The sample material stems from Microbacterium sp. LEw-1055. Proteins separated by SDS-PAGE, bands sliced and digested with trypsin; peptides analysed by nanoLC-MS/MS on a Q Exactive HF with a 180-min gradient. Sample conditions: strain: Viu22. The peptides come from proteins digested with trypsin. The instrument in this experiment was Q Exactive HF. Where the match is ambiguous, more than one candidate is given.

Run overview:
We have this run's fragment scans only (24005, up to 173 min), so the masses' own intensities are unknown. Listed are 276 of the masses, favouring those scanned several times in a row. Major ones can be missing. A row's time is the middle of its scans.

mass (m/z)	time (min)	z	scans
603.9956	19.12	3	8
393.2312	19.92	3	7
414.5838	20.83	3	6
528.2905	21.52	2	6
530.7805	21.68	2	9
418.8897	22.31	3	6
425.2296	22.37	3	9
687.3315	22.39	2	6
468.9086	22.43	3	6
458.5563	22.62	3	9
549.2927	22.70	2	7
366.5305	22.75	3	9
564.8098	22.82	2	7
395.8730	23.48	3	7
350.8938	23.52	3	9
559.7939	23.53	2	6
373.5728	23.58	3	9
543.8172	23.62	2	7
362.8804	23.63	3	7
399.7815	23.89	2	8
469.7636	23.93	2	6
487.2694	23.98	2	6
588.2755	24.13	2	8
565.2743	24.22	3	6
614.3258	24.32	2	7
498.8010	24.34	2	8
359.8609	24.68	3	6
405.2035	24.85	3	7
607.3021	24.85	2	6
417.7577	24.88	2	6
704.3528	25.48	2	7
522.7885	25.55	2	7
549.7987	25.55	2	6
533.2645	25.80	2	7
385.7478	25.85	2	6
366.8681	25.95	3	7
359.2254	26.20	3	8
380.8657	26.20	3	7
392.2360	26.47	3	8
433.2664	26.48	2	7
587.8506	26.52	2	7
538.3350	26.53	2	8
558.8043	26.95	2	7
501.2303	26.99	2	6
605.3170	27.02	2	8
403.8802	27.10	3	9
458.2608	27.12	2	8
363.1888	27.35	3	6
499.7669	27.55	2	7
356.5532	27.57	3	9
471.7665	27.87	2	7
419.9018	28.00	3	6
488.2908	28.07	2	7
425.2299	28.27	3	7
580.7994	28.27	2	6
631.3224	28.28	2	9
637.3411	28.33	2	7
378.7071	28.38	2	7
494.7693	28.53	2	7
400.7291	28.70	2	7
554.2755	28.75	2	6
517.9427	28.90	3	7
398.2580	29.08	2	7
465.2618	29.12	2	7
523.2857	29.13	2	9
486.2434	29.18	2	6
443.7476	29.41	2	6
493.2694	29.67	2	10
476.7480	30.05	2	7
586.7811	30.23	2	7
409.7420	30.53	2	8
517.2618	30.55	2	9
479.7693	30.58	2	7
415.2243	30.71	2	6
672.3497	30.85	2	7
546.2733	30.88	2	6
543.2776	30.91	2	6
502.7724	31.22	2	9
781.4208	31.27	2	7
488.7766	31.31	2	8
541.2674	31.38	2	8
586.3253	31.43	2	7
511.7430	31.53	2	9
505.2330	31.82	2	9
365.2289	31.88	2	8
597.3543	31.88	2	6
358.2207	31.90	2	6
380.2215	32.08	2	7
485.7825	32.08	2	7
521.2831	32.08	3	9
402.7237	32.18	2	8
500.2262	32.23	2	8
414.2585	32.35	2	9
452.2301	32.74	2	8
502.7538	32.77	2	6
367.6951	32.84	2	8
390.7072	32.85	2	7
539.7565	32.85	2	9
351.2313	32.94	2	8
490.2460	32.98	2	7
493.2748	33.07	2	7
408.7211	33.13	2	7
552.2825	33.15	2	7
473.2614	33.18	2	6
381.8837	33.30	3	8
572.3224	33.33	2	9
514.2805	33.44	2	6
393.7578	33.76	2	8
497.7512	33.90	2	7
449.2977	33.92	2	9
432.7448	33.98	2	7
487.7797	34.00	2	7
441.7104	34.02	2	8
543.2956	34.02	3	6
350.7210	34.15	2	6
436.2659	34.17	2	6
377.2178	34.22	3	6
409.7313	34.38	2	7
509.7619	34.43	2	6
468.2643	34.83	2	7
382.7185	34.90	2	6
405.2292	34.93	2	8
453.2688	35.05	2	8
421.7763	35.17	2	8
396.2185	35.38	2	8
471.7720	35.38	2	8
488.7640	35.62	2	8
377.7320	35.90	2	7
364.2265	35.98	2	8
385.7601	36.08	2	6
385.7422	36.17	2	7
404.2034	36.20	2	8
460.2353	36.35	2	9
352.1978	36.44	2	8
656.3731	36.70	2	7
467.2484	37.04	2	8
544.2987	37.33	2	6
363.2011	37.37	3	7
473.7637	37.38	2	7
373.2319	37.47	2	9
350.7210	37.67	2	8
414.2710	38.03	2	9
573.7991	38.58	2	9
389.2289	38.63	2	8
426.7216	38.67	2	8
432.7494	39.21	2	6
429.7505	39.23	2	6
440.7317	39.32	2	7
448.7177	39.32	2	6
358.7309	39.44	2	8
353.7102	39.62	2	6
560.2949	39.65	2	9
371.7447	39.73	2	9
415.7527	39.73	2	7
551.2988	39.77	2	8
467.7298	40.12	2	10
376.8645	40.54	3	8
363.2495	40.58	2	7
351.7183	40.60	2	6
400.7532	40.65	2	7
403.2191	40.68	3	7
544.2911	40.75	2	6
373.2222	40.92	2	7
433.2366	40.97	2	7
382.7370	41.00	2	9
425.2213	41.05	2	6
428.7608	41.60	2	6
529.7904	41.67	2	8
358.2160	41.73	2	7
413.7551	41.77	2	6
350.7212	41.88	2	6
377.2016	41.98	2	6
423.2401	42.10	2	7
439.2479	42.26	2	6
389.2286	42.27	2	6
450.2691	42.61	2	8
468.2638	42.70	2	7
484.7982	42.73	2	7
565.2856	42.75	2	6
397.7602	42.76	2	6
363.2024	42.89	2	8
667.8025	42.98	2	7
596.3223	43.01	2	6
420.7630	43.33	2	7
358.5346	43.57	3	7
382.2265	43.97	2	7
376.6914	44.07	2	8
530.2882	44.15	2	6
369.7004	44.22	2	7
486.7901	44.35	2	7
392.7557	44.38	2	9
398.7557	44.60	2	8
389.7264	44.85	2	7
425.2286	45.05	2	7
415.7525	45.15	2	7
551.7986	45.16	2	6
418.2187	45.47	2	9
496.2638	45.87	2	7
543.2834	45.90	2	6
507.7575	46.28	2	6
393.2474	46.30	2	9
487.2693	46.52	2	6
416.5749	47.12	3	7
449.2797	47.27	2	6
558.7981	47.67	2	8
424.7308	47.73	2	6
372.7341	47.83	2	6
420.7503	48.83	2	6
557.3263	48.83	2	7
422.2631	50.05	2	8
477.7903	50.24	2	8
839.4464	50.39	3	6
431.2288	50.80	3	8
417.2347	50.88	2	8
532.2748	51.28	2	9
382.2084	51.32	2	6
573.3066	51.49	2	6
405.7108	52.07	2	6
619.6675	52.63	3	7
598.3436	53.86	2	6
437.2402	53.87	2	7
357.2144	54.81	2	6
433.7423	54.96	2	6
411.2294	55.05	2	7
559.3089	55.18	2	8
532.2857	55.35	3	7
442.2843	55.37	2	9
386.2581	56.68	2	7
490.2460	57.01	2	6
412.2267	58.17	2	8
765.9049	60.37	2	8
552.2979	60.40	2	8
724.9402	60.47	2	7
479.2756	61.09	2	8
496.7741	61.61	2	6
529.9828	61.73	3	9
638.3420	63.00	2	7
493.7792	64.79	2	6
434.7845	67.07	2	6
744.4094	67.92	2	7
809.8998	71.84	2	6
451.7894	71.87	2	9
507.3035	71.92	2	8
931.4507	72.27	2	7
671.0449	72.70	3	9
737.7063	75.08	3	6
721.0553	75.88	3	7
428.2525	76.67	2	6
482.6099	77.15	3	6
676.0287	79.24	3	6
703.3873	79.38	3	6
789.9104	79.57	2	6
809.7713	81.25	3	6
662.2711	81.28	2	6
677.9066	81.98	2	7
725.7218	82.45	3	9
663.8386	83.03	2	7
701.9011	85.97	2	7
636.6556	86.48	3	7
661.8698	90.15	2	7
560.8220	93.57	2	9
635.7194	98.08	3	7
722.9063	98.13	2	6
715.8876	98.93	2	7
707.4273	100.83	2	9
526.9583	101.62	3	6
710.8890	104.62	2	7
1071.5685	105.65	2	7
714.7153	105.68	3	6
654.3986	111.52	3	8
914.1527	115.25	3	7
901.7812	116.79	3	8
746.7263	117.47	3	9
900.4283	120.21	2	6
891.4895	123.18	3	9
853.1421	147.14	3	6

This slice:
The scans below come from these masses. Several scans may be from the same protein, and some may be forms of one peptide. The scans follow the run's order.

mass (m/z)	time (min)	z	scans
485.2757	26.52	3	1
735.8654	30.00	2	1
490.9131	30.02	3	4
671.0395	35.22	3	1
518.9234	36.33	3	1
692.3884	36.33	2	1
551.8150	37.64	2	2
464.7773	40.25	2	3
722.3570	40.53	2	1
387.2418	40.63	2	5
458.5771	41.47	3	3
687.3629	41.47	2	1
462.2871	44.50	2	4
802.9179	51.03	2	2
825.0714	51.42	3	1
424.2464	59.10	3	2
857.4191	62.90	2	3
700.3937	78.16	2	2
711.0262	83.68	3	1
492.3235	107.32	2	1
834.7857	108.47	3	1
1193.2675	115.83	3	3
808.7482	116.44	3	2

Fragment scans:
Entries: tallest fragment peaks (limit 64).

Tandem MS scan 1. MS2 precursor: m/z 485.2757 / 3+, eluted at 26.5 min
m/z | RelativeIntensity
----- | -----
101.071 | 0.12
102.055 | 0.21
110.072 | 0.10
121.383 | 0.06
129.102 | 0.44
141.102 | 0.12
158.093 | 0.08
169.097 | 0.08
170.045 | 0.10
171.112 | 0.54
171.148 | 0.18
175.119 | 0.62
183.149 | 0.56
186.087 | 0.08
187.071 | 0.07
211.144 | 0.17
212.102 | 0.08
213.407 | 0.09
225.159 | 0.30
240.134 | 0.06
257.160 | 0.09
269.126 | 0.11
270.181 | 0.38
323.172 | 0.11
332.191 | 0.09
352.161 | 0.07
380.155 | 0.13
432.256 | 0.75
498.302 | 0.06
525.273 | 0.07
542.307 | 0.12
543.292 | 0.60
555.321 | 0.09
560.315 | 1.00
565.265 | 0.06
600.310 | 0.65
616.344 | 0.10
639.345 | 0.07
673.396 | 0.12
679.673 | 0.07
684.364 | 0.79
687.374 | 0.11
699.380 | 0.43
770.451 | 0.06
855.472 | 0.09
Fragment matches: y1 = 175.119, y4 = 432.256, y5 = 560.315, y6 = 673.396, y7 = 770.451, b5 = 498.302, b6 = 555.321, b7 = 684.364, y1-NH3 = 158.093, y2-NH3 = 257.160, y5-H2O = 542.307, y5-NH3 = 543.292, b2-NH3 = 225.159, int. PI-CO = 183.149, int. NA = 186.087, int. GE = 187.071, int. PI = 211.144, Imm-Q = 101.071, Imm-E = 102.055
Possible peptides:
1. KLNAAGEPIQGTVR - 99%
Probably mixed in: IGVVGPNGAGK/2 at m/z 484.78, with b2 = 171.112, b3 = 270.181, y4 = 332.191, y7 = 600.310, y8 = 699.380, y10 = 855.472

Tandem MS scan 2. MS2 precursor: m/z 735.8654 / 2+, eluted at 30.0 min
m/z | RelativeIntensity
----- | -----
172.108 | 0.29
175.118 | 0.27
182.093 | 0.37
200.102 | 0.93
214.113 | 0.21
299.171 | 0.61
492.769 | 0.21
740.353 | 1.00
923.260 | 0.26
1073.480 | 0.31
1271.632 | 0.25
Fragment matches: y1 = 175.118, y6 = 740.353, y9 = 1073.480, y11 = 1271.632, b2 = 200.102, b3 = 299.171, b2-H2O = 182.093, a2 = 172.108
Possible peptides:
1. QAVVAFDHAYHGR - 90%
From: (S)-3-amino-2-methylpropionate transaminase (NS220_16820, A0A147ESW7, Microbacterium testaceum)

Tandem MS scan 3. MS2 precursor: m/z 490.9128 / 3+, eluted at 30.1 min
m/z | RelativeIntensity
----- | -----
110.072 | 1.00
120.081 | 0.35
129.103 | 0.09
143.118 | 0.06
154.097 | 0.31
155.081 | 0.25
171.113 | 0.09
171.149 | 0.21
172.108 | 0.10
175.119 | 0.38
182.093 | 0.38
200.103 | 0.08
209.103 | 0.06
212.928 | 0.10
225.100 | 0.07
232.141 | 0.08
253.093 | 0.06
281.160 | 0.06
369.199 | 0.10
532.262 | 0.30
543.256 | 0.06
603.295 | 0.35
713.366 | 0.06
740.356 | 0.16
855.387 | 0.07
Same neutral mass as scan 2, in a different charge state and at about the same time. Recurring here: scan 2's b2, y1 and y6.
Fragment matches: y1 = 175.119, y2 = 232.141, y3 = 369.199, y4 = 532.262, y5 = 603.295, y6 = 740.356, y7 = 855.387, b2 = 200.103, b2-H2O = 182.093, b3-H2O = 281.160, b7-H2O = 713.366, b10-NH3++ = 543.256, a2 = 172.108, int. AV-CO = 143.118, int. AV = 171.113, int. HA = 209.103, int. DH-CO = 225.100, int. DH = 253.093, Imm-H = 110.072, Imm-F = 120.081
Possible peptides:
1. QAVVAFDHAYHGR - 99%
From: (S)-3-amino-2-methylpropionate transaminase (NS220_16820, A0A147ESW7, Microbacterium testaceum)

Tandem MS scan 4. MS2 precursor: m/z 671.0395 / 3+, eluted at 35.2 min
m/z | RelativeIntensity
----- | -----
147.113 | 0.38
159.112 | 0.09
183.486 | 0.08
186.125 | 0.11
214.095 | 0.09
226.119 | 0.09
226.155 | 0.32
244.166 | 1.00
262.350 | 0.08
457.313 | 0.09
Fragment matches: y1 = 147.113, y2 = 244.166, b2 = 186.125, y2-H2O = 226.155
Possible peptides:
1. KGSVISVGQKEHEQIFPK - 60%
2. none of these - 40%

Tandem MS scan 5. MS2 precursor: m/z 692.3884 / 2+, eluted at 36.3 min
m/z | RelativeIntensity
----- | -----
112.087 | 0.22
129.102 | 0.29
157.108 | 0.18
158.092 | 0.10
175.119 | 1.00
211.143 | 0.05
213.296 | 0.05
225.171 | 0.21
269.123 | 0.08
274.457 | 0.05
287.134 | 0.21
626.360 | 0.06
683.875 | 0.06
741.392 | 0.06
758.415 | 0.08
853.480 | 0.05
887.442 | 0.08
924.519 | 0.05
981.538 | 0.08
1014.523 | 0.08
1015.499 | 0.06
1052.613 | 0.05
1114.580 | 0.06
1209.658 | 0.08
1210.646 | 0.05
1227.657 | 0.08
Fragment matches: y1 = 175.119, y7 = 758.415, y8 = 887.442, y9 = 1015.499, y10 = 1114.580, y11 = 1227.657, b5 = 626.360, b7 = 853.480, b8 = 924.519, b9 = 981.538, b11 = 1209.658, y1-H2O = 157.108, y1-NH3 = 158.092, y2-NH3 = 287.134, y7-NH3 = 741.392, y11-NH3 = 1210.646, prec-NH3++ = 683.875, Imm-R-NH3 = 112.087
Possible peptides:
1. RLVQENLAGVER - 99%

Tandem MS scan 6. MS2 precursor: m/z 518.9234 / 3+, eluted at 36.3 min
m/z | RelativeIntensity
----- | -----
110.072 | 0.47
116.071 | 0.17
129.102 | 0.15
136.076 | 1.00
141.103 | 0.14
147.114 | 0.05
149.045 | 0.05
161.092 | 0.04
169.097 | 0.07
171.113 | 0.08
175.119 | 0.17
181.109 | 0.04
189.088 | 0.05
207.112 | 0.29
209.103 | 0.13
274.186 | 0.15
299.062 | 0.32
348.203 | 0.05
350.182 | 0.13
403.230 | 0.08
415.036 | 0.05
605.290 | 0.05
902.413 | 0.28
Fragment matches: y1 = 175.119, y2 = 274.186, y3 = 403.230, y5 = 605.290, y8 = 902.413, a2 = 207.112, int. AP-CO = 141.103, int. AP = 169.097, int. HA-CO = 181.109, int. HA = 209.103, int. PLH = 348.203, Imm-H = 110.072, Imm-Y = 136.076
Possible peptides:
1. YAPLHAPAESDEVR - 90%

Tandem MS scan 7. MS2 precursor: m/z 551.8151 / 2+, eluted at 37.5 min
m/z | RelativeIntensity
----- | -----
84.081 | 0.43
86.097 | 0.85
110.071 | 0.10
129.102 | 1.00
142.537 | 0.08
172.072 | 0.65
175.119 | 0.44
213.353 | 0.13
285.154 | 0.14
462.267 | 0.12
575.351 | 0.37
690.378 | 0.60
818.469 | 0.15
Fragment matches: y1 = 175.119, y4 = 462.267, y5 = 575.351, y6 = 690.378, y7 = 818.469, b2 = 172.072, b3 = 285.154, Imm-K-NH3 = 84.081, Imm-L/I = 86.097
Possible peptides:
1. NGLKDLSISR - 99%
From: Methionine--tRNA ligase (metG, A0A147EYG1, Microbacterium testaceum)

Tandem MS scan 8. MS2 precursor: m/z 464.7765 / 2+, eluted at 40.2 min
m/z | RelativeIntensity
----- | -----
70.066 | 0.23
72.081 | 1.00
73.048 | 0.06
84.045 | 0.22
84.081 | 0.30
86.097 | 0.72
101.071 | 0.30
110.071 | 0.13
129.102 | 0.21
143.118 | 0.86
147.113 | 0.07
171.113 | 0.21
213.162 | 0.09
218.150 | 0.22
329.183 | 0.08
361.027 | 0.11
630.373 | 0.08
Fragment matches: y1 = 147.113, y2 = 218.150, y6 = 630.373, b2 = 171.113, y1-H2O = 129.102, y3-H2O = 329.183, a2 = 143.118, Imm-V = 72.081, Imm-E-H2O = 84.045, Imm-K-NH3 = 84.081, Imm-L/I = 86.097, Imm-Q = 101.071
Possible peptides:
1. AVQGLLEAK - 99%

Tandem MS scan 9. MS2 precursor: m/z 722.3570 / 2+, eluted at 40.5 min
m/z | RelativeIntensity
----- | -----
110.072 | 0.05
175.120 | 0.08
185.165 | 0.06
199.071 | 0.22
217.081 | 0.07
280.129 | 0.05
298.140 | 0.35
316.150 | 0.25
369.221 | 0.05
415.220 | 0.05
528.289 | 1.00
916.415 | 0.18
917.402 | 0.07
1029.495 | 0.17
Fragment matches: y1 = 175.120, y5 = 528.289, y10 = 1029.495, b2 = 217.081, b3 = 316.150, b4 = 415.220, b2-H2O = 199.071, b3-H2O = 298.140
Possible peptides:
1. ESVVISADDPGAQR - 90%

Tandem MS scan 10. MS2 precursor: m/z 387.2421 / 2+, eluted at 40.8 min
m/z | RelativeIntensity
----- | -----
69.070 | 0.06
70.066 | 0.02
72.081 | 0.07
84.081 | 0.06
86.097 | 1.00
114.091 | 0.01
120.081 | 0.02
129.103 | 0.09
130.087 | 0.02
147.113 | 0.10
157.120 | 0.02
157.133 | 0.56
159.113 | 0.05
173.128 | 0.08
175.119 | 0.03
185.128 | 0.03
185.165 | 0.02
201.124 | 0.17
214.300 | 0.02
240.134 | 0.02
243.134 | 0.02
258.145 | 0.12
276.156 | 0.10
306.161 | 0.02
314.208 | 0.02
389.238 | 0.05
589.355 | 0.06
Fragment matches: y1 = 147.113, y2 = 276.156, y3 = 389.238, y5 = 589.355, b2 = 185.128, y1-H2O = 129.103, y1-NH3 = 130.087, y2-H2O = 258.145, a2 = 157.133, int. IS-CO = 173.128, int. IS = 201.124, int. IE = 243.134, int. ISL = 314.208, Imm-K-NH3 = 84.081, Imm-L/I = 86.097
Possible peptides:
1. AISLIEK - 95%
From: (S)-3-amino-2-methylpropionate transaminase (NS220_16820, A0A147ESW7, Microbacterium testaceum)

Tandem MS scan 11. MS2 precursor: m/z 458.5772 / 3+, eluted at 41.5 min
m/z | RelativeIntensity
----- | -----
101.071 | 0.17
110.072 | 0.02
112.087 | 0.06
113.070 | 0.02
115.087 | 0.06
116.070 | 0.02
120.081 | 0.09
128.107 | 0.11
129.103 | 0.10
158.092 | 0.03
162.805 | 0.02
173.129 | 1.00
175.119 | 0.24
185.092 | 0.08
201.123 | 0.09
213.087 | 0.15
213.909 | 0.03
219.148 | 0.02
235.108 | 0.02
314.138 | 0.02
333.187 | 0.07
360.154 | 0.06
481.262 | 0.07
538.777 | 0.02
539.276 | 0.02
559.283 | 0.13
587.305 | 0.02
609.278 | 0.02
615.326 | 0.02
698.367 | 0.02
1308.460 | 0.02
Fragment matches: y1 = 175.119, y3 = 333.187, y5 = 559.283, y8++ = 481.262, y9++ = 538.777, y10++ = 587.305, b2 = 201.123, y1-NH3 = 158.092, a2 = 173.129, int. PD-CO = 185.092, int. PD = 213.087, int. PDF = 360.154, int. PDFVR = 615.326, Imm-R-NH3 = 112.087, Imm-F = 120.081, y9++ iso1 = 539.276
Possible peptides:
1. TVPDFVRPESAR - 99%
From: Methionine--tRNA ligase (metG, A0A147EYG1, Microbacterium testaceum)

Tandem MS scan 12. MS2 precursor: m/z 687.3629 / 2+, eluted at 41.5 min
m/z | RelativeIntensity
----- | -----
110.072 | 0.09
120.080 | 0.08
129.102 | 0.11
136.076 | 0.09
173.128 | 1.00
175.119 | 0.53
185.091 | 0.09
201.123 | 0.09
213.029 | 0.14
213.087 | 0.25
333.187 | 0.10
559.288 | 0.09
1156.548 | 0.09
The same neutral mass as scan 11, at another charge and at about the same time. The peaks in common include that scan's b2, y1, y3 and y5.
Fragment matches: y1 = 175.119, y3 = 333.187, y5 = 559.288, b2 = 201.123, a2 = 173.128, int. PD-CO = 185.091, int. PD = 213.087, Imm-F = 120.080
Possible peptides:
1. TVPDFVRPESAR - 90%
From: Methionine--tRNA ligase (metG, A0A147EYG1, Microbacterium testaceum)

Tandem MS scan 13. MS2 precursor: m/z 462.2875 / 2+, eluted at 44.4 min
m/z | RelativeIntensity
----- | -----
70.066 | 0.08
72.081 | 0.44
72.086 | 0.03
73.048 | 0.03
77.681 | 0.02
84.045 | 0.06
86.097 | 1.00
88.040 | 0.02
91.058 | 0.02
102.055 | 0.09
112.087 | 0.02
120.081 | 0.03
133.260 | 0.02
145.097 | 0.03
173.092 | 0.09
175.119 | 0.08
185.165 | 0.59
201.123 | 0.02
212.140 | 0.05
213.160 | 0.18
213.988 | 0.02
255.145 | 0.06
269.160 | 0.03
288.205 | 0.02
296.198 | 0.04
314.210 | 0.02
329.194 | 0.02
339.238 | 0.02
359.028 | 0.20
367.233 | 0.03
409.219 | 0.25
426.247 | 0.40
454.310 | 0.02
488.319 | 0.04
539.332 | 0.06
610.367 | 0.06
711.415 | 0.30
Fragment matches: y1 = 175.119, y3 = 329.194, y4 = 426.247, y5 = 539.332, y6 = 610.367, y7 = 711.415, b2 = 213.160, b3 = 314.210, y2-NH3 = 255.145, y4-NH3 = 409.219, b3-H2O = 296.198, b4-H2O = 367.233, a2 = 185.165, int. TA-CO = 145.097, int. TA = 173.092, int. VT = 201.123, Imm-P = 70.066, Imm-V = 72.081, Imm-L/I = 86.097, Imm-R-NH3 = 112.087
Possible peptides:
1. LVTAIPGPR - 99%
From: (S)-3-amino-2-methylpropionate transaminase (NS220_16820, A0A147ESW7, Microbacterium testaceum)

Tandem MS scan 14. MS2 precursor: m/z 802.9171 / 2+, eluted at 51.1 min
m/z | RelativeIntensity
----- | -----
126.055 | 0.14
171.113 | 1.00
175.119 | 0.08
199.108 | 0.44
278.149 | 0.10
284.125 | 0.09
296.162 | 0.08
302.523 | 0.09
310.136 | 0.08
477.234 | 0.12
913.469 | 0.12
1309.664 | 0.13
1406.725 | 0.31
Fragment matches: y5 = 477.234, y9 = 913.469, y13 = 1309.664, y14 = 1406.725, b2 = 199.108, b3 = 296.162, b3-H2O = 278.149, a2 = 171.113, int. PDA = 284.125
Possible peptides:
1. TPPPDAIVSHLSGGEK - 90%

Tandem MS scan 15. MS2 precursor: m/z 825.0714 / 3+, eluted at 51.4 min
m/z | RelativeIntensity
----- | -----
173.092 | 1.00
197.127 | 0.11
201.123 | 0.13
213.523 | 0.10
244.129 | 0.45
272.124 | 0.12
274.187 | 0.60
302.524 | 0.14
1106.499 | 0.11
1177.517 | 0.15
Fragment matches: y2 = 274.187, y10 = 1106.499, b2 = 173.092, b3 = 244.129, int. PV = 197.127, int. AAE = 272.124
Possible peptides:
1. TAAAEVETPVVEVAGHEGAEHDVR - 60%
2. none of these - 40%

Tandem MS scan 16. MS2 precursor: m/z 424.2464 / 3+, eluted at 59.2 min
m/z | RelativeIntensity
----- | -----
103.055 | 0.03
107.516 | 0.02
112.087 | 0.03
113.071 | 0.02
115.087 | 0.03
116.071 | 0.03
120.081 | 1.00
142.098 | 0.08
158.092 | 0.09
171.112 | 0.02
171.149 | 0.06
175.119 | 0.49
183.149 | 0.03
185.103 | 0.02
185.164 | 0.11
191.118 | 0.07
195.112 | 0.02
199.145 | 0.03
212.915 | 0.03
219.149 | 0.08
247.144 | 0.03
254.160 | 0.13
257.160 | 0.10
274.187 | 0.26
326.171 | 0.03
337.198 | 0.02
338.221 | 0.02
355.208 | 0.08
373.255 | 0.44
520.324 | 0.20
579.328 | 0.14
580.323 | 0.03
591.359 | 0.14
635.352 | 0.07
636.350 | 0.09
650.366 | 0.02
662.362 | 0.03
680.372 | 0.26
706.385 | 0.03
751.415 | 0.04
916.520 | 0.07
Fragment matches: y1 = 175.119, y2 = 274.187, y3 = 373.255, y4 = 520.324, y5 = 591.359, y6 = 706.385, y8 = 916.520, b3 = 355.208, b6 = 680.372, b7 = 751.415, y1-NH3 = 158.092, y2-NH3 = 257.160, b3-H2O = 337.198, b6-H2O = 662.362, a2 = 171.112, int. VV-CO = 171.149, int. VV = 199.145, int. FV-CO = 219.149, int. FV = 247.144, int. PR = 254.160, int. PLD = 326.171, int. PRPLD = 579.328, int. PRPLDA = 650.366, Imm-R-NH3 = 112.087, Imm-F = 120.081
Possible peptides:
1. TPRPLDAFVVR - 99%

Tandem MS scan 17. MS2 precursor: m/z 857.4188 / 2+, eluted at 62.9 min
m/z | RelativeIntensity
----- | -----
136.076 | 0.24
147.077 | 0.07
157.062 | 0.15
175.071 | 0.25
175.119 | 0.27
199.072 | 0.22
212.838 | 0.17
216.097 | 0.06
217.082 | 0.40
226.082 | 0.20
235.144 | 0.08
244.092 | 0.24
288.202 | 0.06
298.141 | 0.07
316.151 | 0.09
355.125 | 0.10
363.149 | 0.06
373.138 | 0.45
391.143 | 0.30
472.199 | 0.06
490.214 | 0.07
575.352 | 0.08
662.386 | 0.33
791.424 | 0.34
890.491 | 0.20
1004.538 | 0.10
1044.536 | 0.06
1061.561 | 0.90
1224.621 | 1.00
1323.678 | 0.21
Fragment matches: y1 = 175.119, y2 = 288.202, y5 = 575.352, y6 = 662.386, y7 = 791.424, y8 = 890.491, y9 = 1004.538, y10 = 1061.561, y11 = 1224.621, y12 = 1323.678, b2 = 175.071, b4 = 391.143, b5 = 490.214, y10-NH3 = 1044.536, b2-H2O = 157.062, b3-H2O = 244.092, b4-H2O = 373.138, b5-H2O = 472.199, a2 = 147.077, a4 = 363.149, int. SE-H2O = 199.072, int. SE = 217.082, int. SEV-H2O = 298.141, int. SEV = 316.151, Imm-Y = 136.076
Possible peptides:
1. SSSEVYGNVESSSLLR - 99%

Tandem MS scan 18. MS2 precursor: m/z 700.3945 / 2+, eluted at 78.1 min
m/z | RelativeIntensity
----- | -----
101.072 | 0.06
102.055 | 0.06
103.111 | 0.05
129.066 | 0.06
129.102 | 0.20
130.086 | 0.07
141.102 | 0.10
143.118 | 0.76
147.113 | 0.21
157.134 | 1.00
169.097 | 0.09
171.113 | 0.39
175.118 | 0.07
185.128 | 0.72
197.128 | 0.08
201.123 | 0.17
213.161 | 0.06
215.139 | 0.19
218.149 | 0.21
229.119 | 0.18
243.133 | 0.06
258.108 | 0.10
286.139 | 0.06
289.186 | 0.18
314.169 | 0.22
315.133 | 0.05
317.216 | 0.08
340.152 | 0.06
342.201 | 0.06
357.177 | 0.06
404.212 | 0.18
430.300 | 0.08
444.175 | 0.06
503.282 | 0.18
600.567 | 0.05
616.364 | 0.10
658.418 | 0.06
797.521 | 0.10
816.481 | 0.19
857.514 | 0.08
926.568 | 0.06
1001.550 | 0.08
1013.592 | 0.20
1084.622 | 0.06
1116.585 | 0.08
Fragment matches: y1 = 147.113, y2 = 218.149, y3 = 289.186, y4 = 404.212, y5 = 503.282, y6 = 616.364, y8 = 816.481, y10 = 1001.550, y11 = 1116.585, b2 = 171.113, y1-H2O = 129.102, y1-NH3 = 130.086, y2-NH3 = 201.123, a2 = 143.118, int. DAA = 258.108, int. LDG = 286.139, int. LLD = 342.201, int. VDAA = 357.177, Imm-Q = 101.072
Possible peptides:
1. GLLDGQTVIVDAAK - 99%

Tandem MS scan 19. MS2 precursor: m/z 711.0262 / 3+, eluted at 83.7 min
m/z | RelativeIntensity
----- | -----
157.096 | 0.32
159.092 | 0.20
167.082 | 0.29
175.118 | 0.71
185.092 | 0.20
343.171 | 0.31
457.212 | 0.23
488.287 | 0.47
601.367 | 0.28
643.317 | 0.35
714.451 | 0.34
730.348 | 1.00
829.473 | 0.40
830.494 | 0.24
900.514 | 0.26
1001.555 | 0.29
Fragment matches: y1 = 175.118, y4 = 488.287, y5 = 601.367, y6 = 714.451, y7 = 829.473, y8 = 900.514, y9 = 1001.555, b3 = 343.171, b4 = 457.212, b6 = 643.317, b7 = 730.348, int. SP-CO = 157.096, int. SP-H2O = 167.082, int. SP = 185.092
Possible peptides:
1. RADNVSSPSSETADLLEALR - 99%

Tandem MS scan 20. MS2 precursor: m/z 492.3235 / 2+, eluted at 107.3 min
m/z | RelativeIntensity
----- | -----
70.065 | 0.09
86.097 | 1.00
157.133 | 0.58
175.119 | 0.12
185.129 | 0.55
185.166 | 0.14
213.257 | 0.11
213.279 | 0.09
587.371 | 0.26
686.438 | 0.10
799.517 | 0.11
Fragment matches: y1 = 175.119, y4 = 587.371, y5 = 686.438, y6 = 799.517, b2 = 185.129, a2 = 157.133, Imm-L/I = 86.097
Possible peptides:
1. ALLVWLLR - 99%
From: Ornithine carbamoyltransferase (arcB, A0A4Y3QHP6, Microbacterium testaceum)

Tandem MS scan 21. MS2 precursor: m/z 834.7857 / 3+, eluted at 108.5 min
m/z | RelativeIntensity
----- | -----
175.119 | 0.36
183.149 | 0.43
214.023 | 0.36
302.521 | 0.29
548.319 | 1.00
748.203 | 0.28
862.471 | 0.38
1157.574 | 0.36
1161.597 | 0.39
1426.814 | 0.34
Fragment matches: y1 = 175.119, y4 = 548.319, y7 = 862.471, b11 = 1157.574
Possible peptides:
1. GTDIVRVPFGDALGELNTVPLYR - 60%
2. none of these - 40%

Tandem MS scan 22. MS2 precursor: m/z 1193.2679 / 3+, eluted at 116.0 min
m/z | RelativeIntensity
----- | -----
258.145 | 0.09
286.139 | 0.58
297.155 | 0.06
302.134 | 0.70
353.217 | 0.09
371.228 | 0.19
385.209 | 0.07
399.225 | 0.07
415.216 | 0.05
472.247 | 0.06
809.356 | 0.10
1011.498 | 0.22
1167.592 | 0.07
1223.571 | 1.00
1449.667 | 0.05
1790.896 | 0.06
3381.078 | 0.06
Fragment matches: b3 = 302.134, b4 = 415.216, b5 = 472.247, b9 = 1011.498, b11 = 1223.571, b13 = 1449.667, y3-H2O = 258.145, int. DIG = 286.139, int. VDIG = 385.209, int. LVEG = 399.225
Possible peptides:
1. SVDIGGYYRPDPELVEGVMRPSQTLNTVIDGIS - 60%
2. none of these - 40%

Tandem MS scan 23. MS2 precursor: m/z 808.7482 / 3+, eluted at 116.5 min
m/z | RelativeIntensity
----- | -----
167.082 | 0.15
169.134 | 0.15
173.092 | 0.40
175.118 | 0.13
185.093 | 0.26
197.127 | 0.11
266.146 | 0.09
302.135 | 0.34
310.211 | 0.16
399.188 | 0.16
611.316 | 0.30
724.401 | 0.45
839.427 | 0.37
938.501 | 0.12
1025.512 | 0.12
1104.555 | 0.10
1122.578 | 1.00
Fragment matches: y1 = 175.118, y5 = 611.316, y6 = 724.401, y7 = 839.427, y8 = 938.501, y10 = 1122.578, b2 = 173.092, b3 = 302.135, int. PS-H2O = 167.082, int. PV-CO = 169.134, int. PS = 185.093, int. PV = 197.127, int. PVL = 310.211, int. PSVD = 399.188
Possible peptides:
1. TAEFPVLTGTDGIPSVDISTFTR - 90%

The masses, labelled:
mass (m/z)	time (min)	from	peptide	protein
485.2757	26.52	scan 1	KLNAAGEPIQGTVR	-
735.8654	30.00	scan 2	QAVVAFDHAYHGR	(S)-3-amino-2-methylpropionate transaminase (A0A147ESW7)
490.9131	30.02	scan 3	QAVVAFDHAYHGR	(S)-3-amino-2-methylpropionate transaminase (A0A147ESW7)
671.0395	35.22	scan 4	KGSVISVGQKEHEQIFPK (uncertain)	-
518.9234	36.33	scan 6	YAPLHAPAESDEVR	-
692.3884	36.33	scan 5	RLVQENLAGVER	-
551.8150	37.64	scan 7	NGLKDLSISR	metG
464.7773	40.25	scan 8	AVQGLLEAK	-
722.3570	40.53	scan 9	ESVVISADDPGAQR	-
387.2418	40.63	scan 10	AISLIEK	(S)-3-amino-2-methylpropionate transaminase (A0A147ESW7)
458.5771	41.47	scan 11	TVPDFVRPESAR	metG
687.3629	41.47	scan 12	TVPDFVRPESAR	metG
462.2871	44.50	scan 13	LVTAIPGPR	(S)-3-amino-2-methylpropionate transaminase (A0A147ESW7)
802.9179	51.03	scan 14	TPPPDAIVSHLSGGEK	-
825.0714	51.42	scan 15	TAAAEVETPVVEVAGHEGAEHDVR (uncertain)	-
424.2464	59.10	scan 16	TPRPLDAFVVR	-
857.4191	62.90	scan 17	SSSEVYGNVESSSLLR	-
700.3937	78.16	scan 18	GLLDGQTVIVDAAK	-
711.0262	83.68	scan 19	RADNVSSPSSETADLLEALR	-
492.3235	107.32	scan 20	ALLVWLLR	arcB
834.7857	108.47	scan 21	GTDIVRVPFGDALGELNTVPLYR (uncertain)	-
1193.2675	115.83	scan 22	SVDIGGYYRPDPELVEGVMRPSQTLNTVIDGIS (uncertain)	-
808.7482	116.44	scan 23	TAEFPVLTGTDGIPSVDISTFTR	-

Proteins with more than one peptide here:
- Scans 2, 3, 10 and 13: 3 peptides of (S)-3-amino-2-methylpropionate transaminase (NS220_16820, A0A147ESW7, Microbacterium testaceum). These scans cover residues 20-28, 154-166 and 213-219 of its 449 residues.
- Scans 7, 11 and 12: 2 peptides of Methionine--tRNA ligase (metG, A0A147EYG1, Microbacterium testaceum). These scans cover residues 187-198 and 207-216 of its 524 residues.